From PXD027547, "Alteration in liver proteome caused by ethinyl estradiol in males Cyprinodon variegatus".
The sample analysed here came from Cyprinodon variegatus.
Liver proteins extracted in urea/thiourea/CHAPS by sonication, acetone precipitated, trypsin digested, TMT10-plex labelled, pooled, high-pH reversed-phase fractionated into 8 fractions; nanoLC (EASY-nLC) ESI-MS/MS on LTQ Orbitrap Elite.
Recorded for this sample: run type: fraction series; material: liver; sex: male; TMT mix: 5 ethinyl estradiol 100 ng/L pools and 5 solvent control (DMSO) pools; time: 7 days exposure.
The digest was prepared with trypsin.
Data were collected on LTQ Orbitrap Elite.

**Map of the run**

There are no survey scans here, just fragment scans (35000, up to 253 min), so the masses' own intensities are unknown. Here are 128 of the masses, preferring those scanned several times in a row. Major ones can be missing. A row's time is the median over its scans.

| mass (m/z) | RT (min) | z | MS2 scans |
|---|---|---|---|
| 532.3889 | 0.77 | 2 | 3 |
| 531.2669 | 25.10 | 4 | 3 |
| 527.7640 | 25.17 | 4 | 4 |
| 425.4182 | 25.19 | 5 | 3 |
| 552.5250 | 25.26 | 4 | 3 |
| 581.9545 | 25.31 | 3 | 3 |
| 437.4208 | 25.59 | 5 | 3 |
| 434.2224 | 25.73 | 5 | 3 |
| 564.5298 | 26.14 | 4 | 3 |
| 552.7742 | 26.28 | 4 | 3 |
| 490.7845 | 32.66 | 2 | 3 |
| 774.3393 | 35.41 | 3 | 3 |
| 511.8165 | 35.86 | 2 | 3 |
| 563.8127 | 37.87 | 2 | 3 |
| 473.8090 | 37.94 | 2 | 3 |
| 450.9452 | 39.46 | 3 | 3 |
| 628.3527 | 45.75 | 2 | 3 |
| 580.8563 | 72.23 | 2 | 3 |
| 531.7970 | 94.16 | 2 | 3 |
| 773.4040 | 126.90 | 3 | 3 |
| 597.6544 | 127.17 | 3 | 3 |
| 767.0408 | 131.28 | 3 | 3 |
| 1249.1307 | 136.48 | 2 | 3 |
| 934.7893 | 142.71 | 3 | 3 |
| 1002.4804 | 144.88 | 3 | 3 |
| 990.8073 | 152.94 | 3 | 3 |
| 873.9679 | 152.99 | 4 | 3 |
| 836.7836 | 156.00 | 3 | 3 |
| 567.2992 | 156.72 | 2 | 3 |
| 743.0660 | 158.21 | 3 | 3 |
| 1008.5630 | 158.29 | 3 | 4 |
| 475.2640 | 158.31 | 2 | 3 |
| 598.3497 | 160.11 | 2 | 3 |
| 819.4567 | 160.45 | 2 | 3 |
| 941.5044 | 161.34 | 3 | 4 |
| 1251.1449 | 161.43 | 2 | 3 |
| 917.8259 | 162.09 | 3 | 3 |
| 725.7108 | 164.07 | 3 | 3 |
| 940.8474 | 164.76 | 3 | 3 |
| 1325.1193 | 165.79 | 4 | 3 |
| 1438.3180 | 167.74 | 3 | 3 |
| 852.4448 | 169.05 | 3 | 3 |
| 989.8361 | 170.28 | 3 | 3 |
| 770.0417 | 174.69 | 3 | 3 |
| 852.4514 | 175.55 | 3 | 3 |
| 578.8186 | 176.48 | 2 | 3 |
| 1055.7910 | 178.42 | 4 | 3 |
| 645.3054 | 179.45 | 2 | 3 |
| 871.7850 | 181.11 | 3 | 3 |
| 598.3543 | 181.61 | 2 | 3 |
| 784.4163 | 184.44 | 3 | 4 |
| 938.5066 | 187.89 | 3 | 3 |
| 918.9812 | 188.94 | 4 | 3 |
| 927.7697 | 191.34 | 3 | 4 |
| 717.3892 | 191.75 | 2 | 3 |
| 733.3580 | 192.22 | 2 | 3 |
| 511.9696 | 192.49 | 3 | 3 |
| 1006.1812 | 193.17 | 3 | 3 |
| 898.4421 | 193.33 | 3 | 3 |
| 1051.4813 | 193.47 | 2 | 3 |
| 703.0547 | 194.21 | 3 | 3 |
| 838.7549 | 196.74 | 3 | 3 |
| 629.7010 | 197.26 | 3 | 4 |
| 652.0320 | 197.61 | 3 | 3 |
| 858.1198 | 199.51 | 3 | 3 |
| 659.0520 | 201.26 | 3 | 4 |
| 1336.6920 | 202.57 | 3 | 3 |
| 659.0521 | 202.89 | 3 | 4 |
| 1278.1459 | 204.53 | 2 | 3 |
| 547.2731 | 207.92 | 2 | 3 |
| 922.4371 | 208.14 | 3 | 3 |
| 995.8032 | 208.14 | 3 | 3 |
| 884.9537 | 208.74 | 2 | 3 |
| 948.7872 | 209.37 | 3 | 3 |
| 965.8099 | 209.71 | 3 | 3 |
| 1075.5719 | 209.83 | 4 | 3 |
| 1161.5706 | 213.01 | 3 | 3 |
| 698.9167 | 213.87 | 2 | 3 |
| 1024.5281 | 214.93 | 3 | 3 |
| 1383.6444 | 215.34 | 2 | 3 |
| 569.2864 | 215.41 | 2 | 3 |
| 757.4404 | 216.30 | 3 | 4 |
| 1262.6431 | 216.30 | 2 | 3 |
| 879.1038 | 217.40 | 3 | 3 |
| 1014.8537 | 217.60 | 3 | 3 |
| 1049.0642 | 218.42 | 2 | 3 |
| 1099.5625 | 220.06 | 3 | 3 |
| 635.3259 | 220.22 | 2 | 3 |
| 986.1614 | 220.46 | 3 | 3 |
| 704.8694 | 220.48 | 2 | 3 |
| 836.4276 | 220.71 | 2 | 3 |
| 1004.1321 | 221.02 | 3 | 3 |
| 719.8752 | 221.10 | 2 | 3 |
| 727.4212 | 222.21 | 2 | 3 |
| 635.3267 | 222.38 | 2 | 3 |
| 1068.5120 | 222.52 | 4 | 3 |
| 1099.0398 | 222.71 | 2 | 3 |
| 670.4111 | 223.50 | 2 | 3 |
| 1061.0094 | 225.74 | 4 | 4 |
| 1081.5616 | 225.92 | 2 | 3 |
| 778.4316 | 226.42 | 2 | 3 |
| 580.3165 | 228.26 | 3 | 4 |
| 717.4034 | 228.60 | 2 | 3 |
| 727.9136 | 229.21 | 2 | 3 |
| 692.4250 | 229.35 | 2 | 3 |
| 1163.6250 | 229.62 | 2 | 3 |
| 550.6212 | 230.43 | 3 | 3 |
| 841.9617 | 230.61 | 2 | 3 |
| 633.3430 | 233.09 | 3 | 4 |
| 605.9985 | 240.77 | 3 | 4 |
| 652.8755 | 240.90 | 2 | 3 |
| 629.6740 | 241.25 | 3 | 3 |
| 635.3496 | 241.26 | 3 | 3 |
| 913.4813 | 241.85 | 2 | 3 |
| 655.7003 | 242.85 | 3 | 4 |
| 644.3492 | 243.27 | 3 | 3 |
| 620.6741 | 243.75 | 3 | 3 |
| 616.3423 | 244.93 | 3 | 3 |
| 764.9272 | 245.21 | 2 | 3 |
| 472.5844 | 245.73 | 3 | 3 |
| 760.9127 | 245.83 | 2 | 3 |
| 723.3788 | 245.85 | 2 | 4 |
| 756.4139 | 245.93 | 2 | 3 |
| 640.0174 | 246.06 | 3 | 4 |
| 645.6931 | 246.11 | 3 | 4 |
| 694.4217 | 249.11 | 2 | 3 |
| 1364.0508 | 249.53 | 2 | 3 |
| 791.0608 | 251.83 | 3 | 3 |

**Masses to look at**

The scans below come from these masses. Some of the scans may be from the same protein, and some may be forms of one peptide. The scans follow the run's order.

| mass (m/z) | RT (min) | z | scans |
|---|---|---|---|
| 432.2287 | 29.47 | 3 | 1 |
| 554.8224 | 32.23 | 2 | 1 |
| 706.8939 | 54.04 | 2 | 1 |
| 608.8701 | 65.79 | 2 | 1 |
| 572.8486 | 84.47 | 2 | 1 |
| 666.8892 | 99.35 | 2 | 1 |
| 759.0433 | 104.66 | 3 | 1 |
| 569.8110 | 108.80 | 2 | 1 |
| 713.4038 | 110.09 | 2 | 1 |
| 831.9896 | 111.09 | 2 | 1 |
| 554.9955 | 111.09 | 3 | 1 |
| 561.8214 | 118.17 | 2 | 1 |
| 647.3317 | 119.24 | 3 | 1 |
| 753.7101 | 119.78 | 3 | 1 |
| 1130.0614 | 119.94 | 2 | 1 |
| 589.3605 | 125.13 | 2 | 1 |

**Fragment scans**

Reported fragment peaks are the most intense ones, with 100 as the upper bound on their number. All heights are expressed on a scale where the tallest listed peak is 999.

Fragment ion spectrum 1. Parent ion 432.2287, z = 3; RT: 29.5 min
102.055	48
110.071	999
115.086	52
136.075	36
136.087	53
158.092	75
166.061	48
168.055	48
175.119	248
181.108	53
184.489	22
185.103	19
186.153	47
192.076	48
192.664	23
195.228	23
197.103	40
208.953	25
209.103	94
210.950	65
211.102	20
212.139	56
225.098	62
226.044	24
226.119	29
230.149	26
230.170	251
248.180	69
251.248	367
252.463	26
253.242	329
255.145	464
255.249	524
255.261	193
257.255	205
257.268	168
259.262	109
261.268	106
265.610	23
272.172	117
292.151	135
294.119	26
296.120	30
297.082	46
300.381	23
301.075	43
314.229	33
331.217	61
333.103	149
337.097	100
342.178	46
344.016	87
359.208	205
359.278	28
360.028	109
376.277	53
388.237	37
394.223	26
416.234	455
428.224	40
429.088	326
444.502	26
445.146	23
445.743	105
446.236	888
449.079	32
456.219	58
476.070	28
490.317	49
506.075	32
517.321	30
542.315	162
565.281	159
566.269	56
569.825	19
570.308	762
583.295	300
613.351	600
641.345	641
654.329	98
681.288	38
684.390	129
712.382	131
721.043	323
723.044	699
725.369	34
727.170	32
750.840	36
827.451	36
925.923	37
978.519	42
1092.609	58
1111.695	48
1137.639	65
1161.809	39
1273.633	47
Ranked matches:
1. [TMT6plex]-EGPGAAHSSPR [almost certain, 99%]
Peak annotations:
102.055 → immonium E
110.071 → immonium H
158.092 → y1-17
175.119 → y1
181.108 → int(AH-28)
197.103 → int(HS-28)
209.103 → int(AH)
225.098 → int(HS)
226.119 → int(PGA)
230.170 → tag ion
255.145 → y2-17
272.172 → y2
292.151 → y5^2+
331.217 → a1
342.178 → y3-17
359.208 → b1
388.237 → a2
416.234 → b2
428.224 → y4-18
446.236 → y4
542.315 → a4
565.281 → y5-18
566.269 → y5-17
570.308 → b4
583.295 → y5
613.351 → a5
641.345 → b5
654.329 → y6
684.390 → a6
712.382 → b6
725.369 → y7

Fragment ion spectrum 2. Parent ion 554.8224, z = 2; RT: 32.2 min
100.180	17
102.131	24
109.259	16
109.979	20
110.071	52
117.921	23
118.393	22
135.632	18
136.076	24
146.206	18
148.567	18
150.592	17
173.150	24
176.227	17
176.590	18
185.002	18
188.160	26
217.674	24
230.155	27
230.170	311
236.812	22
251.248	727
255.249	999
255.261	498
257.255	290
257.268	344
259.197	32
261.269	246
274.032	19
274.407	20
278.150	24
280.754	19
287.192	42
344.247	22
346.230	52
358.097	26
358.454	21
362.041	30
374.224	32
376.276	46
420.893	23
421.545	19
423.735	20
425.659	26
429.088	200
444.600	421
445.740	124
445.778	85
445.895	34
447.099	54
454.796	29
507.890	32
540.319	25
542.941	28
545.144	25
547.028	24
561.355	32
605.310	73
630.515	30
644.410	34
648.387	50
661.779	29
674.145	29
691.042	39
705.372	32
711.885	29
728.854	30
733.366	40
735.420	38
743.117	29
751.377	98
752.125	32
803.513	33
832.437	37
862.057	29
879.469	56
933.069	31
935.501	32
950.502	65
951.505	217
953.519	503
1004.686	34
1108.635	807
Ranked matches:
1. [TMT6plex]-GSSSGQK[TMT6plex] [more likely than not, 70%]
2. [TMT6plex]-SGSGSAGK[TMT6plex] [less likely, 5%]
Peak annotations for the first candidate:
230.170 → tag ion
259.197 → a1
287.192 → b1
346.230 → a2
374.224 → b2
376.276 → y1
561.355 → y3
605.310 → b5
648.387 → y4
705.372 → a6
733.366 → b6
735.420 → y5
1108.635 → precursor

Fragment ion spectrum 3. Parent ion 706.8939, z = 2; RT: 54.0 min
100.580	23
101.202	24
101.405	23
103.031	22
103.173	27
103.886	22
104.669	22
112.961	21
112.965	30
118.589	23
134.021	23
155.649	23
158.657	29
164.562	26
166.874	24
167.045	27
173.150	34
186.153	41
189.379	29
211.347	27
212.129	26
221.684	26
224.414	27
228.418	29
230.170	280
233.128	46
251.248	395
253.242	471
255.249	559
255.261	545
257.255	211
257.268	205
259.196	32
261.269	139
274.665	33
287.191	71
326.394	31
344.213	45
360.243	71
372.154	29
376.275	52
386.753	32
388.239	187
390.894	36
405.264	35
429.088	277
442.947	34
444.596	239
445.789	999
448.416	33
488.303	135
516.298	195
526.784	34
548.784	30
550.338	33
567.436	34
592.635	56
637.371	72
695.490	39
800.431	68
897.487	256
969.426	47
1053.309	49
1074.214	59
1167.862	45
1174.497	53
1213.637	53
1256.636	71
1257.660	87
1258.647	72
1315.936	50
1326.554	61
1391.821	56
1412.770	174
Ranked matches:
1. [TMT6plex]-GTQPYSSSK[TMT6plex] [almost certain, 99%]
Peak annotations:
230.170 → tag ion
259.196 → a1
287.191 → b1
360.243 → a2
376.275 → y1
388.239 → b2
488.303 → a3
516.298 → b3
550.338 → y3
637.371 → y4
800.431 → y5
897.487 → y6
1412.770 → precursor

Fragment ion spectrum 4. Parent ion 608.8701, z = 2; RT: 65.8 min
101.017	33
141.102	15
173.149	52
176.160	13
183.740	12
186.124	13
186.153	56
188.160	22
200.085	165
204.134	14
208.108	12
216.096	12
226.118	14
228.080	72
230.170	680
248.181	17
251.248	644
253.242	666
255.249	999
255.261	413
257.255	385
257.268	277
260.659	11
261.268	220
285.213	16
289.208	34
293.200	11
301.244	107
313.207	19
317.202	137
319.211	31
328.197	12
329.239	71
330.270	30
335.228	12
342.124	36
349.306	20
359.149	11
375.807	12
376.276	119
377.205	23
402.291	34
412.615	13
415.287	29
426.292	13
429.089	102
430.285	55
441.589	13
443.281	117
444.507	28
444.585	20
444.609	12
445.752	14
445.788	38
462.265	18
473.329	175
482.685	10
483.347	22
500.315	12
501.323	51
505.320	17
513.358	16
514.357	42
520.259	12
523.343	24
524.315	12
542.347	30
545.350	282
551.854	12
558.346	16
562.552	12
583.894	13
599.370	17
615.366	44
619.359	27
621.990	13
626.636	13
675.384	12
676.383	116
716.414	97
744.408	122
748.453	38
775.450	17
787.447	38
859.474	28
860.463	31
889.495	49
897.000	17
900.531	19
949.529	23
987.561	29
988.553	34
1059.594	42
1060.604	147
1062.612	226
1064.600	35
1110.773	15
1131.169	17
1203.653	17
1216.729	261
Ranked matches:
1. [TMT6plex]-SLAGGEPK[TMT6plex] [highly likely, 90%]
Peak annotations:
230.170 → tag ion
289.208 → a1
317.202 → b1
376.276 → y1
402.291 → a2
430.285 → b2
473.329 → y2
501.323 → b3
558.346 → b4
615.366 → b5
716.414 → y5
744.408 → b6
787.447 → y6
900.531 → y7
1216.729 → precursor

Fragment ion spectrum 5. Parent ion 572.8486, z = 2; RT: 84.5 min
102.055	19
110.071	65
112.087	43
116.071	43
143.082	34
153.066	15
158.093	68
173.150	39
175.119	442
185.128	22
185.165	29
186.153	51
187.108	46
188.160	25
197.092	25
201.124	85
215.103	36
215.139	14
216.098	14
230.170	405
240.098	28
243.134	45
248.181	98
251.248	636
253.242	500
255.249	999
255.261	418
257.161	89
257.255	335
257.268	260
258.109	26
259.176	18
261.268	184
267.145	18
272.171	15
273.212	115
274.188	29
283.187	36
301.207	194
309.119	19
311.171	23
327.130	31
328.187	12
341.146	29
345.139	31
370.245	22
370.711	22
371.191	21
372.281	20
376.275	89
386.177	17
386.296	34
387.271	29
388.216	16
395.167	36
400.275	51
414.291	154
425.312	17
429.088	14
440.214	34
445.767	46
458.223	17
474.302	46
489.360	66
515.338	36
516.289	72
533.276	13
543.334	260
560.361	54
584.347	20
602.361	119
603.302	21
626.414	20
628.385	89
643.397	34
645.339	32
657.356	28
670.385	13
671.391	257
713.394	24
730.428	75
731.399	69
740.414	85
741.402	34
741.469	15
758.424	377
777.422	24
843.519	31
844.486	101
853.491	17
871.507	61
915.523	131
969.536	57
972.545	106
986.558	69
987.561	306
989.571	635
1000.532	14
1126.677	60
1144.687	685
Ranked matches:
1. [TMT6plex]-ALEQSLVR [almost certain, 99%]
Peak annotations:
102.055 → immonium E
112.087 → immonium R-17
158.093 → y1-17
175.119 → y1
230.170 → tag ion
257.161 → y2-17
273.212 → a1
274.188 → y2
301.207 → b1
327.130 → int(EQS-18)
345.139 → int(EQS)
370.245 → y3-17
371.191 → int(LEQ)
386.296 → a2
387.271 → y3
414.291 → b2
458.223 → int(LEQS)
474.302 → y4
515.338 → a3
543.334 → b3
584.347 → y5-18
602.361 → y5
643.397 → a4
671.391 → b4
713.394 → y6-18
730.428 → a5
731.399 → y6
740.414 → b5-18
741.402 → b5-17
758.424 → b5
843.519 → a6
844.486 → y7
853.491 → b6-18
871.507 → b6
1144.687 → precursor

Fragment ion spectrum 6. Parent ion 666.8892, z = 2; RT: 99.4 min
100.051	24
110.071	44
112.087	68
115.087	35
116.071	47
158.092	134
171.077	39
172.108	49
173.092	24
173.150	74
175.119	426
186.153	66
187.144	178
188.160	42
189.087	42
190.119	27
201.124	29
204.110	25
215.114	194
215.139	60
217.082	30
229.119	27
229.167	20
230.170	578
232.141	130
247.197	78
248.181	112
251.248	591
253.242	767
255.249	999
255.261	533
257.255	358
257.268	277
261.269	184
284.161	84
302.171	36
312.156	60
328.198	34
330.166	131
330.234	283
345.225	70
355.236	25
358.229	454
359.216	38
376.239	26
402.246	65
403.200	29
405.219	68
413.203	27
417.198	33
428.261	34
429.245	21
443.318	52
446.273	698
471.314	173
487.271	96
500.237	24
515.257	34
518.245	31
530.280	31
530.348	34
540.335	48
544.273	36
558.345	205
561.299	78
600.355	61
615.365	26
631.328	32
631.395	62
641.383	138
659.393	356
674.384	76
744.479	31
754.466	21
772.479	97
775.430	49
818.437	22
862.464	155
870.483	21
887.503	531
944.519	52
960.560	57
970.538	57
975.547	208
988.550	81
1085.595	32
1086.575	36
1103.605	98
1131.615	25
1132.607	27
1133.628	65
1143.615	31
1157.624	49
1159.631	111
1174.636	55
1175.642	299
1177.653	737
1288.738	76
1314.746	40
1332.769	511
Ranked matches:
1. [TMT6plex]-QLSTLDTIGR [almost certain, 99%]
Peak annotations:
112.087 → immonium R-17
158.092 → y1-17
175.119 → y1
215.114 → y2-17
230.170 → tag ion
232.141 → y2
284.161 → int(LST-18)
302.171 → int(LST)
312.156 → int(TLD-18)
328.198 → y3-17
330.166 → int(TLD)
330.234 → a1
345.225 → y3
358.229 → b1
417.198 → int(STLD)
428.261 → y4-18
429.245 → y4-17
443.318 → a2
446.273 → y4
471.314 → b2
530.348 → a3
540.335 → b3-18
544.273 → y5-17
558.345 → b3
561.299 → y5
631.395 → a4
641.383 → b4-18
659.393 → b4
674.384 → y6
744.479 → a5
754.466 → b5-18
772.479 → b5
775.430 → y7
862.464 → y8
870.483 → b6-17
887.503 → b6
960.560 → a7
970.538 → b7-18
975.547 → y9
988.550 → b7
1332.769 → precursor

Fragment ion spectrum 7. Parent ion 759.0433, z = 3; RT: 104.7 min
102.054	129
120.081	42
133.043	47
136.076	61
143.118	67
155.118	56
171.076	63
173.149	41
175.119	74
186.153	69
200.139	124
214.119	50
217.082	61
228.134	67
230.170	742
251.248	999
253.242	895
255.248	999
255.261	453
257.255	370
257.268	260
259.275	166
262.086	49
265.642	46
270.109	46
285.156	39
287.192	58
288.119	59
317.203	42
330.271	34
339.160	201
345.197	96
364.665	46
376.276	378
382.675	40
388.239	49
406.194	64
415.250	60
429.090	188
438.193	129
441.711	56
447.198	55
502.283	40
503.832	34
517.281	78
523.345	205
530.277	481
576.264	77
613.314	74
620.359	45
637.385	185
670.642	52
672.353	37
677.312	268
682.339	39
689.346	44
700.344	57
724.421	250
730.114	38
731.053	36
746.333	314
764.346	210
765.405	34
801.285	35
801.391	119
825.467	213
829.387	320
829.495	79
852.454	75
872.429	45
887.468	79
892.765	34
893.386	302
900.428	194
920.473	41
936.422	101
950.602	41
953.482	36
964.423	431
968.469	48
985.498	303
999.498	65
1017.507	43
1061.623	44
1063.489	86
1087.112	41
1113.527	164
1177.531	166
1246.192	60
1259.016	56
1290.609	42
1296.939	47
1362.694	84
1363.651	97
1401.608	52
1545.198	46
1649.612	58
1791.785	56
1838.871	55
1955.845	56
Ranked matches:
1. [TMT6plex]-GQDM[Oxidation]SEAVNIC[Carbamidomethyl]TSNFK[TMT6plex] [almost certain, 99%]
Peak annotations:
102.054 → immonium E
120.081 → immonium F
133.043 → immonium C(cam)
230.170 → tag ion
270.109 → int(SEA-18)
285.156 → int(AVN)
287.192 → b1
288.119 → int(SEA)
376.276 → y1
415.250 → b2
502.283 → a3
523.345 → y2
530.277 → b3
613.314 → b4-64
620.359 → y3-17
637.385 → y3
677.312 → b4
700.344 → b5-64
724.421 → y4
746.333 → b5-18
764.346 → b5
825.467 → y5
829.387 → b6-64
893.386 → b6
900.428 → b7-64
936.422 → a7
964.423 → b7
968.469 → y6-17
985.498 → y6
999.498 → b8-64
1063.489 → b8
1177.531 → b9
1290.609 → b10

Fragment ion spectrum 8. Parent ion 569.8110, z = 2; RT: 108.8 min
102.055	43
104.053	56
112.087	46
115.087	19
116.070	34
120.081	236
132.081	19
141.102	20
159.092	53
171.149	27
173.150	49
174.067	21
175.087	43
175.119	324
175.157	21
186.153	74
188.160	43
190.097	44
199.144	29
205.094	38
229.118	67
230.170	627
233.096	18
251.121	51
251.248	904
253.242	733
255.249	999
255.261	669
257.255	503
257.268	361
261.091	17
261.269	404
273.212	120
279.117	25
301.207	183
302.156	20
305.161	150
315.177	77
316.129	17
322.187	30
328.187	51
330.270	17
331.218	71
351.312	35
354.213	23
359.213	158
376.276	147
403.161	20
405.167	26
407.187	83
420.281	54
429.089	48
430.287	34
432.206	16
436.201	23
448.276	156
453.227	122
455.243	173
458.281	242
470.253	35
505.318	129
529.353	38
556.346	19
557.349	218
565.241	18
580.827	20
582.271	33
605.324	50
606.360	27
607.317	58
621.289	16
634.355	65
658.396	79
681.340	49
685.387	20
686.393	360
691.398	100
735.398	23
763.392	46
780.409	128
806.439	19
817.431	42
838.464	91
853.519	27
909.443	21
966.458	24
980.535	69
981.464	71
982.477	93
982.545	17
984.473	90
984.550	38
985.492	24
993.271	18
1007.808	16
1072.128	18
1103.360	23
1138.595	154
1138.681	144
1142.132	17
Ranked matches:
1. [TMT6plex]-EVVEMFR [almost certain, 99%]
Peak annotations:
102.055 → immonium E
104.053 → immonium M
112.087 → immonium R-17
120.081 → immonium F
175.119 → y1
230.170 → tag ion
305.161 → y2-17
322.187 → y2
328.187 → int(VVE)
331.218 → a1
359.213 → b1
430.287 → a2
436.201 → y3-17
453.227 → y3
458.281 → b2
529.353 → a3
557.349 → b3
565.241 → y4-17
582.271 → y4
658.396 → a4
681.340 → y5
686.393 → b4
780.409 → y6
817.431 → b5

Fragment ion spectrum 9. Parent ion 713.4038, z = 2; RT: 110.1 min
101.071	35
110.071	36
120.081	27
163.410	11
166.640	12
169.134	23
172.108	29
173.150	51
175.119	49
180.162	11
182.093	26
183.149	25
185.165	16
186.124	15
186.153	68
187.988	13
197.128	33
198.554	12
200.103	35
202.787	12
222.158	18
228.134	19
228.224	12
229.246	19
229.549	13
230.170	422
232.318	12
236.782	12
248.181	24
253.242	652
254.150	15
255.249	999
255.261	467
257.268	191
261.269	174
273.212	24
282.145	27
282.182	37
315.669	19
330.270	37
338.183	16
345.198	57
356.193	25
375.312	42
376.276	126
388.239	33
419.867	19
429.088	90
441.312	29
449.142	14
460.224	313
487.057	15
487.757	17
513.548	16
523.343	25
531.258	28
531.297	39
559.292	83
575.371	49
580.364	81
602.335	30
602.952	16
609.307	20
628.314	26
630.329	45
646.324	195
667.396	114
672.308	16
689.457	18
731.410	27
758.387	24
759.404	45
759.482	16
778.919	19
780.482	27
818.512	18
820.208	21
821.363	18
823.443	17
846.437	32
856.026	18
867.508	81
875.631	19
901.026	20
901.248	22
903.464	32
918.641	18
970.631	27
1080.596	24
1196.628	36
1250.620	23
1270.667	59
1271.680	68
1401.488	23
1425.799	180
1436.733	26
Ranked matches:
1. [TMT6plex]-DDVSISGFK[TMT6plex] [almost certain, 99%]
Peak annotations:
120.081 → immonium F
230.170 → tag ion
345.198 → b1
376.276 → y1
460.224 → b2
523.343 → y2
531.297 → a3
559.292 → b3
580.364 → y3
628.314 → b4-18
646.324 → b4
667.396 → y4
731.410 → a5
759.404 → b5
780.482 → y5
846.437 → b6
867.508 → y6
903.464 → b7
1425.799 → precursor

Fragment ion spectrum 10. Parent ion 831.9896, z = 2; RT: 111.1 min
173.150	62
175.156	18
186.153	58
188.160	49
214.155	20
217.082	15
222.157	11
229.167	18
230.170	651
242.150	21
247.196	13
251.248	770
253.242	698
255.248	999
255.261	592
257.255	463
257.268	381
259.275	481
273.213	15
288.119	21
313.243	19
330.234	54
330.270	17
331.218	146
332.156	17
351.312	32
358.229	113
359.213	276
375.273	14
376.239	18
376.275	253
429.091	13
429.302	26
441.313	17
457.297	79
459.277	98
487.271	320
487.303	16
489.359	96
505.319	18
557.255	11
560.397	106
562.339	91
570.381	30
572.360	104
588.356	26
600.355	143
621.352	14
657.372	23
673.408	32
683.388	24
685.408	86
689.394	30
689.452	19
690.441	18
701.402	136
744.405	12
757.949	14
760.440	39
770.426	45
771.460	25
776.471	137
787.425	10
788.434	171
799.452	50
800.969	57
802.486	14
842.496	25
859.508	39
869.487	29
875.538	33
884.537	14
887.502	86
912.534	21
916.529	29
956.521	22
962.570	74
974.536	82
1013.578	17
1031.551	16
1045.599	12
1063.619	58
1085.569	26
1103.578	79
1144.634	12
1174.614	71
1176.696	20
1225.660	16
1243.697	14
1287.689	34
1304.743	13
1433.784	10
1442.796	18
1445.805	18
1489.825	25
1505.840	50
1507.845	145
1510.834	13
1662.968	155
Ranked matches:
1. [TMT6plex]-EQLTSVSEALK[TMT6plex] [almost certain, 99%]
Peak annotations:
230.170 → tag ion
288.119 → int(SEA)
331.218 → a1
359.213 → b1
376.275 → y1
459.277 → a2
487.271 → b2
489.359 → y2
560.397 → y3
572.360 → a3
600.355 → b3
673.408 → a4
683.388 → b4-18
701.402 → b4
760.440 → a5
770.426 → b5-18
776.471 → y5
788.434 → b5
859.508 → a6
869.487 → b6-18
875.538 → y6
887.502 → b6
956.521 → b7-18
962.570 → y7
974.536 → b7
1045.599 → y8-18
1063.619 → y8
1085.569 → b8-18
1103.578 → b8
1174.614 → b9
1176.696 → y9
1287.689 → b10
1662.968 → precursor
Probable second peptide in the scan: [TMT6plex]-QVLDNLTM[Oxidation]EK[TMT6plex]/2 at m/z 832.97, with b2 457.297, y2 505.319, b3 570.381, b4 685.408, b5 799.452, b6 912.534, b7 1013.578

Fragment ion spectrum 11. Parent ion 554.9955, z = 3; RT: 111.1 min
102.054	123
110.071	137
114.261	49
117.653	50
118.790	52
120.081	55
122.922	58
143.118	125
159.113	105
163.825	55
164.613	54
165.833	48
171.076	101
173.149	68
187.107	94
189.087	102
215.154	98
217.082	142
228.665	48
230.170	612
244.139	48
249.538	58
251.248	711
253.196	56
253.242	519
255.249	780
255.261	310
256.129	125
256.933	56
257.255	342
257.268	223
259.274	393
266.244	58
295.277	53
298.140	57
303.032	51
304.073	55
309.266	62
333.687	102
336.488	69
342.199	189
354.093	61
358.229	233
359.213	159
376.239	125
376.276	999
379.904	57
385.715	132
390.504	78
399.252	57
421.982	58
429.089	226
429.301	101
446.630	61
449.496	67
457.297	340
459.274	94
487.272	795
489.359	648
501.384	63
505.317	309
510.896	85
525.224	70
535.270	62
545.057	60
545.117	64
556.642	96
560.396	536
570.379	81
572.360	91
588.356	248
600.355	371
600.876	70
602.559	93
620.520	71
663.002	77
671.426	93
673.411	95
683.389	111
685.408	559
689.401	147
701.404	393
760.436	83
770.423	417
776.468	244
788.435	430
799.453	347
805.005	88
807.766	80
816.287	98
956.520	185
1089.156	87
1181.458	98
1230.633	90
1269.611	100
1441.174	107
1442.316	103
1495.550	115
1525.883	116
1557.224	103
Same neutral mass as scan 10, in a different charge state and at about the same time. Recurring here: that scan's b2, b3, b4, b5, y1, y2, y3 and y5.
Ranked matches:
1. [TMT6plex]-EQLTSVSEALK[TMT6plex] [almost certain, 99%]
Peak annotations:
102.054 → immonium E
230.170 → tag ion
359.213 → b1
376.276 → y1
459.274 → a2
487.272 → b2
489.359 → y2
560.396 → y3
572.360 → a3
600.355 → b3
671.426 → y4-18
673.411 → a4
683.389 → b4-18
701.404 → b4
760.436 → a5
770.423 → b5-18
776.468 → y5
788.435 → b5
956.520 → b7-18

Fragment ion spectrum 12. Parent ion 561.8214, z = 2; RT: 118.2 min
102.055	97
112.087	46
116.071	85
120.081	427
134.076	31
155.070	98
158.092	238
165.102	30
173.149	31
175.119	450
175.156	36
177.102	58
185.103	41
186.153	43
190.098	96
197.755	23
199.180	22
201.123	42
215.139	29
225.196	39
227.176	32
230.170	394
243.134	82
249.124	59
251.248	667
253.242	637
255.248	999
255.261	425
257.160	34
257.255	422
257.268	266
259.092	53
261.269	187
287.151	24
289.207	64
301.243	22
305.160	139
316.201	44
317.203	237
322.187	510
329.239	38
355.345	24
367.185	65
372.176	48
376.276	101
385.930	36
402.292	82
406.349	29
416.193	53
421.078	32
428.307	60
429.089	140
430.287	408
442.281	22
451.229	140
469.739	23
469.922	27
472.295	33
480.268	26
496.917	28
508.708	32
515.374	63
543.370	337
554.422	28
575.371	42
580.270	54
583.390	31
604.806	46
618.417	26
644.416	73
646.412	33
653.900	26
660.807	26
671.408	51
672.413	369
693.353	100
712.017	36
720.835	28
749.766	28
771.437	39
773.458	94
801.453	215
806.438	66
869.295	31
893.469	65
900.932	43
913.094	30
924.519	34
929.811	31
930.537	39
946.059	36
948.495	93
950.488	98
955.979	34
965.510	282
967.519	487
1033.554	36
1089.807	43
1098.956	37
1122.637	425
Ranked matches:
1. [TMT6plex]-SLLEEFR [almost certain, 99%]
Peak annotations:
102.055 → immonium E
112.087 → immonium R-17
120.081 → immonium F
158.092 → y1-17
175.119 → y1
230.170 → tag ion
289.207 → a1
305.160 → y2-17
317.203 → b1
322.187 → y2
372.176 → int(LEE)
402.292 → a2
430.287 → b2
451.229 → y3
515.374 → a3
543.370 → b3
580.270 → y4
644.416 → a4
672.413 → b4
693.353 → y5
773.458 → a5
801.453 → b5
806.438 → y6
1122.637 → precursor

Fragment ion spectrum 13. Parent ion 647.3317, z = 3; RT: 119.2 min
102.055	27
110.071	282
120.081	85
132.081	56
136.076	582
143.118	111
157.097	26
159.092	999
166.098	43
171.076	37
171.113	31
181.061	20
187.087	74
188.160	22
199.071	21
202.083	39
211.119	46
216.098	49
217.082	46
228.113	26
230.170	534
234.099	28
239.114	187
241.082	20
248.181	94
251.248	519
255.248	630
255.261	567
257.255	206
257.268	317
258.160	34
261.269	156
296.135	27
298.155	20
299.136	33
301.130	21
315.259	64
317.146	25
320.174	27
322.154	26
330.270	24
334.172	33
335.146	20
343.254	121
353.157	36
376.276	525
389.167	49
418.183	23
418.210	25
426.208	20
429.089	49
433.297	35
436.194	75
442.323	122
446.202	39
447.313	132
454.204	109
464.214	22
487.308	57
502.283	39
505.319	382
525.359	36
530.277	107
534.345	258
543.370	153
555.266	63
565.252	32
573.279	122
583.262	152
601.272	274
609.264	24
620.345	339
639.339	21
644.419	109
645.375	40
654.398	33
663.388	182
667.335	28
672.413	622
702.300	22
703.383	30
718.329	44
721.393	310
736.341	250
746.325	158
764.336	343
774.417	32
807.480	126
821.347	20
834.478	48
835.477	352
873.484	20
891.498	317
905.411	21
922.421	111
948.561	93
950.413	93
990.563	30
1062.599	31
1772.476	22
Ranked matches:
1. HTGGTFYWVGLTDEK[TMT6plex] [almost certain, 99%]
Peak annotations:
102.055 → immonium E
110.071 → immonium H
120.081 → immonium F
136.076 → immonium Y
143.118 → int(GL-28)
157.097 → int(VG)
159.092 → immonium W
171.113 → int(GL)
199.071 → int(TD-18)
211.119 → a2
216.098 → int(TGG)
217.082 → int(TD)
230.170 → tag ion
239.114 → b2
296.135 → b3
317.146 → int(TGGT)
335.146 → b4-18
353.157 → b4
376.276 → y1
426.208 → a5
436.194 → b5-18
454.204 → b5
487.308 → y2-18
505.319 → y2
573.279 → a6
583.262 → b6-18
601.272 → b6
620.345 → y3
703.383 → y4-18
718.329 → b13^2+
721.393 → y4
736.341 → a7
746.325 → b7-18
764.336 → b7
834.478 → y5
873.484 → y6-18
891.498 → y6
922.421 → a8
950.413 → b8
990.563 → y7

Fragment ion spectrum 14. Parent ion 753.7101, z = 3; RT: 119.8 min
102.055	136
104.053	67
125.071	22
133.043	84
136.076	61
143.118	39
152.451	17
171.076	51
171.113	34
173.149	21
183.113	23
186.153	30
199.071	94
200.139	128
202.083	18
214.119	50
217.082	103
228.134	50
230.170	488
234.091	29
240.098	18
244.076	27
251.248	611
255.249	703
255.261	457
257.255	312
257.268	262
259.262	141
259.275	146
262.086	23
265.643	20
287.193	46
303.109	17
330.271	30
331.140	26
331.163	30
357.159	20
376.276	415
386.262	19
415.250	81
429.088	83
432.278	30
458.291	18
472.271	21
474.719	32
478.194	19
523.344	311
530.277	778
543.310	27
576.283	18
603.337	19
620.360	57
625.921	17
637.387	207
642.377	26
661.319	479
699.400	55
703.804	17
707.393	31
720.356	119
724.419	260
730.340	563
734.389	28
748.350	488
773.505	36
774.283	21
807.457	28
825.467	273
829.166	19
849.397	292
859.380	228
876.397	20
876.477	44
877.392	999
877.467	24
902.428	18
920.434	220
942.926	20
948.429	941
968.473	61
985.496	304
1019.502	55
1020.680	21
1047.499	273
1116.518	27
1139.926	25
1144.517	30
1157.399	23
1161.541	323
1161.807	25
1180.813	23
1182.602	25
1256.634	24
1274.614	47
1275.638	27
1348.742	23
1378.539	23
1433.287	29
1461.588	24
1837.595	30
Against scan 7, the neutral mass is about 16.00 Da lighter. The peaks in common include that scan's b2, b3, y1, y2, y3, y4, y5 and y6. Shifted by that mass: that scan's b4 to 661.319, b5 to 748.350, b6 to 877.392, b7 to 948.429, b8 to 1047.499.
Ranked matches:
1. [TMT6plex]-GQDMSEAVNIC[Carbamidomethyl]TSNFK[TMT6plex] [almost certain, 99%]
Peak annotations:
102.055 → immonium E
104.053 → immonium M
133.043 → immonium C(cam)
143.118 → int(AV-28)
171.113 → int(AV)
199.071 → int(SE-18)
200.139 → int(NI-28)
202.083 → int(SN)
214.119 → int(VN)
217.082 → int(SE)
228.134 → int(NI)
230.170 → tag ion
234.091 → int(C[Carbamidomethyl]T-28)
244.076 → int(C[Carbamidomethyl]T-18)
262.086 → int(C[Carbamidomethyl]T)
287.193 → b1
376.276 → y1
415.250 → b2
523.344 → y2
530.277 → b3
620.360 → y3-17
637.387 → y3
661.319 → b4
707.393 → y4-17
720.356 → a5
724.419 → y4
730.340 → b5-18
748.350 → b5
807.457 → y5-18
825.467 → y5
849.397 → a6
859.380 → b6-18
877.392 → b6
920.434 → a7
948.429 → b7
968.473 → y6-17
985.496 → y6
1019.502 → a8
1047.499 → b8
1144.517 → b9-17
1161.541 → b9
1274.614 → b10

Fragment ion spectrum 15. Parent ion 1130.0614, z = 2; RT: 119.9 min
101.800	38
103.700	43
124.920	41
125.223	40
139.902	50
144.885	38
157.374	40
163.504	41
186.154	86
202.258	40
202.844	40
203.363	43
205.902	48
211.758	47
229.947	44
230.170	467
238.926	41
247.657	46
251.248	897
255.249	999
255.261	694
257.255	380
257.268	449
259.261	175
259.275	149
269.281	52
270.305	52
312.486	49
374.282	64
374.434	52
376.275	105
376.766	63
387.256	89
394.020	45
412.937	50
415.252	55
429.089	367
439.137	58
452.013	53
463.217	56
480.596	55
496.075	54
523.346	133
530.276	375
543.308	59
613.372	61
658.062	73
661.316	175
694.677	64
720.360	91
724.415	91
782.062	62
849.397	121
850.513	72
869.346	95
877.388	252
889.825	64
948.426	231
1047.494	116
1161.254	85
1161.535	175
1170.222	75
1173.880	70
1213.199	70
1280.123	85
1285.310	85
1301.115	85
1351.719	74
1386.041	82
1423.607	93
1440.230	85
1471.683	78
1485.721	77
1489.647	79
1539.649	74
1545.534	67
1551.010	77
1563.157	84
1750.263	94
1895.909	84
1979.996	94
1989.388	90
Same neutral mass as scan 14, at another charge and at about the same time. Shared peaks include that scan's b4, b6, b7, b8, b9, y1, y2 and y4.
Ranked matches:
1. [TMT6plex]-GQDMSEAVNIC[Carbamidomethyl]TSNFK[TMT6plex] [almost certain, 99%]
Peak annotations:
230.170 → tag ion
376.275 → y1
387.256 → a2
415.252 → b2
523.346 → y2
530.276 → b3
661.316 → b4
724.415 → y4
849.397 → a6
877.388 → b6
948.426 → b7
1047.494 → b8
1161.535 → b9

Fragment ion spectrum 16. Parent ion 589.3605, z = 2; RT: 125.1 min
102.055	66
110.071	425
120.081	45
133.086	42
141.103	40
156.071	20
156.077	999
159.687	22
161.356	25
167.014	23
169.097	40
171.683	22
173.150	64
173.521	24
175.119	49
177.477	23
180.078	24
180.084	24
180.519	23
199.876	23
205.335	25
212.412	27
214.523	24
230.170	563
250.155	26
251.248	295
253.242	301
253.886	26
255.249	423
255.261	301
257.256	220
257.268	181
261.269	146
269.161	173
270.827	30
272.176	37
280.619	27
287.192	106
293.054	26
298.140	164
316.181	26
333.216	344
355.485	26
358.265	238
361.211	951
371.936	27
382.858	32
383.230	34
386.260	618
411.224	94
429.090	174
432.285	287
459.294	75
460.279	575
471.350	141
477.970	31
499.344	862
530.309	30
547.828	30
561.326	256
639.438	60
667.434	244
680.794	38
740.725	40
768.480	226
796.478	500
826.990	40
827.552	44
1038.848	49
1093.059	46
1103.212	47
Ranked matches:
1. [TMT6plex]-GVIPAELLH [almost certain, 99%]
Peak annotations:
102.055 → immonium E
110.071 → immonium H
156.077 → y1
230.170 → tag ion
269.161 → y2
287.192 → b1
298.140 → int(PAE)
358.265 → a2
386.260 → b2
411.224 → int(IPAE)
471.350 → a3
499.344 → b3
639.438 → a5
667.434 → b5
768.480 → a6
796.478 → b6

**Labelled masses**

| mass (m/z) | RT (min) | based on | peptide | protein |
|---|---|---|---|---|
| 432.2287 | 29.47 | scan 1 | [TMT6plex]-EGPGAAHSSPR | Bridge-like lipid transfer protein family member 3B (A0A3Q2CWD6) |
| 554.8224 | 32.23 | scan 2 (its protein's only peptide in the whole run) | [TMT6plex]-GSSSGQK[TMT6plex] (uncertain) | Exosome complex component RRP45 (A0A3Q2FC10), if the peptide is right (rests on one peptide) |
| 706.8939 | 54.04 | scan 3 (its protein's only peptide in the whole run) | [TMT6plex]-GTQPYSSSK[TMT6plex] | 3-keto-steroid reductase/17-beta-hydroxysteroid dehydrogenase 7 (A0A3Q2CSL6) (rests on one peptide) |
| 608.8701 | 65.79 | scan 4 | [TMT6plex]-SLAGGEPK[TMT6plex] | Bridge-like lipid transfer protein family member 3B (A0A3Q2CWD6) |
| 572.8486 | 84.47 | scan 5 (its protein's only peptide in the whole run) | [TMT6plex]-ALEQSLVR | Perilipin (A0A3Q2DS47) (rests on one peptide) |
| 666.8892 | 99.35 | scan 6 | [TMT6plex]-QLSTLDTIGR | C-type lectin domain family 10 member A-like (A0A3Q2CYV5) |
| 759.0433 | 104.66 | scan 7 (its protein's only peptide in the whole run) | [TMT6plex]-GQDM[Oxidation]SEAVNIC[Carbamidomethyl]TSNFK[TMT6plex] | Fumarylacetoacetase (A0A3Q2CAJ6) (rests on one peptide) |
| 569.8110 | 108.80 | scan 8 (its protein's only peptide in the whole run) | [TMT6plex]-EVVEMFR | Synaptojanin-2-binding protein (A0A3Q2GMA3) (rests on one peptide) |
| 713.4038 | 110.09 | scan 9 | [TMT6plex]-DDVSISGFK[TMT6plex] | Bridge-like lipid transfer protein family member 3B (A0A3Q2CWD6) |
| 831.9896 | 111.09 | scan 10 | [TMT6plex]-EQLTSVSEALK[TMT6plex] | C-type lectin domain family 10 member A-like (A0A3Q2CYV5) |
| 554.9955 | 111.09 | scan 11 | [TMT6plex]-EQLTSVSEALK[TMT6plex] | C-type lectin domain family 10 member A-like (A0A3Q2CYV5) |
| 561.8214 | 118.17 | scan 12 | [TMT6plex]-SLLEEFR | Bridge-like lipid transfer protein family member 3B (A0A3Q2CWD6) |
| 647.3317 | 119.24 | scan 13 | HTGGTFYWVGLTDEK[TMT6plex] | C-type lectin domain family 10 member A-like (A0A3Q2CYV5) |
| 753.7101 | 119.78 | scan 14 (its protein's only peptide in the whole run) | [TMT6plex]-GQDMSEAVNIC[Carbamidomethyl]TSNFK[TMT6plex] | Fumarylacetoacetase (A0A3Q2CAJ6) (rests on one peptide) |
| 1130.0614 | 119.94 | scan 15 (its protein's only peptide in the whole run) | [TMT6plex]-GQDMSEAVNIC[Carbamidomethyl]TSNFK[TMT6plex] | Fumarylacetoacetase (A0A3Q2CAJ6) (rests on one peptide) |
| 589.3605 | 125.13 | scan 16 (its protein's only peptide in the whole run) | [TMT6plex]-GVIPAELLH | Fucose mutarotase (A0A3Q2DPH6) (rests on one peptide) |

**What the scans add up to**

- Scans 1, 4, 9 and 12: 4 peptides of Bridge-like lipid transfer protein family member 3B (A0A3Q2CWD6). These scans cover residues 390-396, 410-420, 1102-1110 and 1203-1210 of its 1420 residues.
- Scans 6, 10, 11 and 13: 3 peptides of C-type lectin domain family 10 member A-like (A0A3Q2CYV5). These scans cover residues 101-121 and 194-208 of its 279 residues.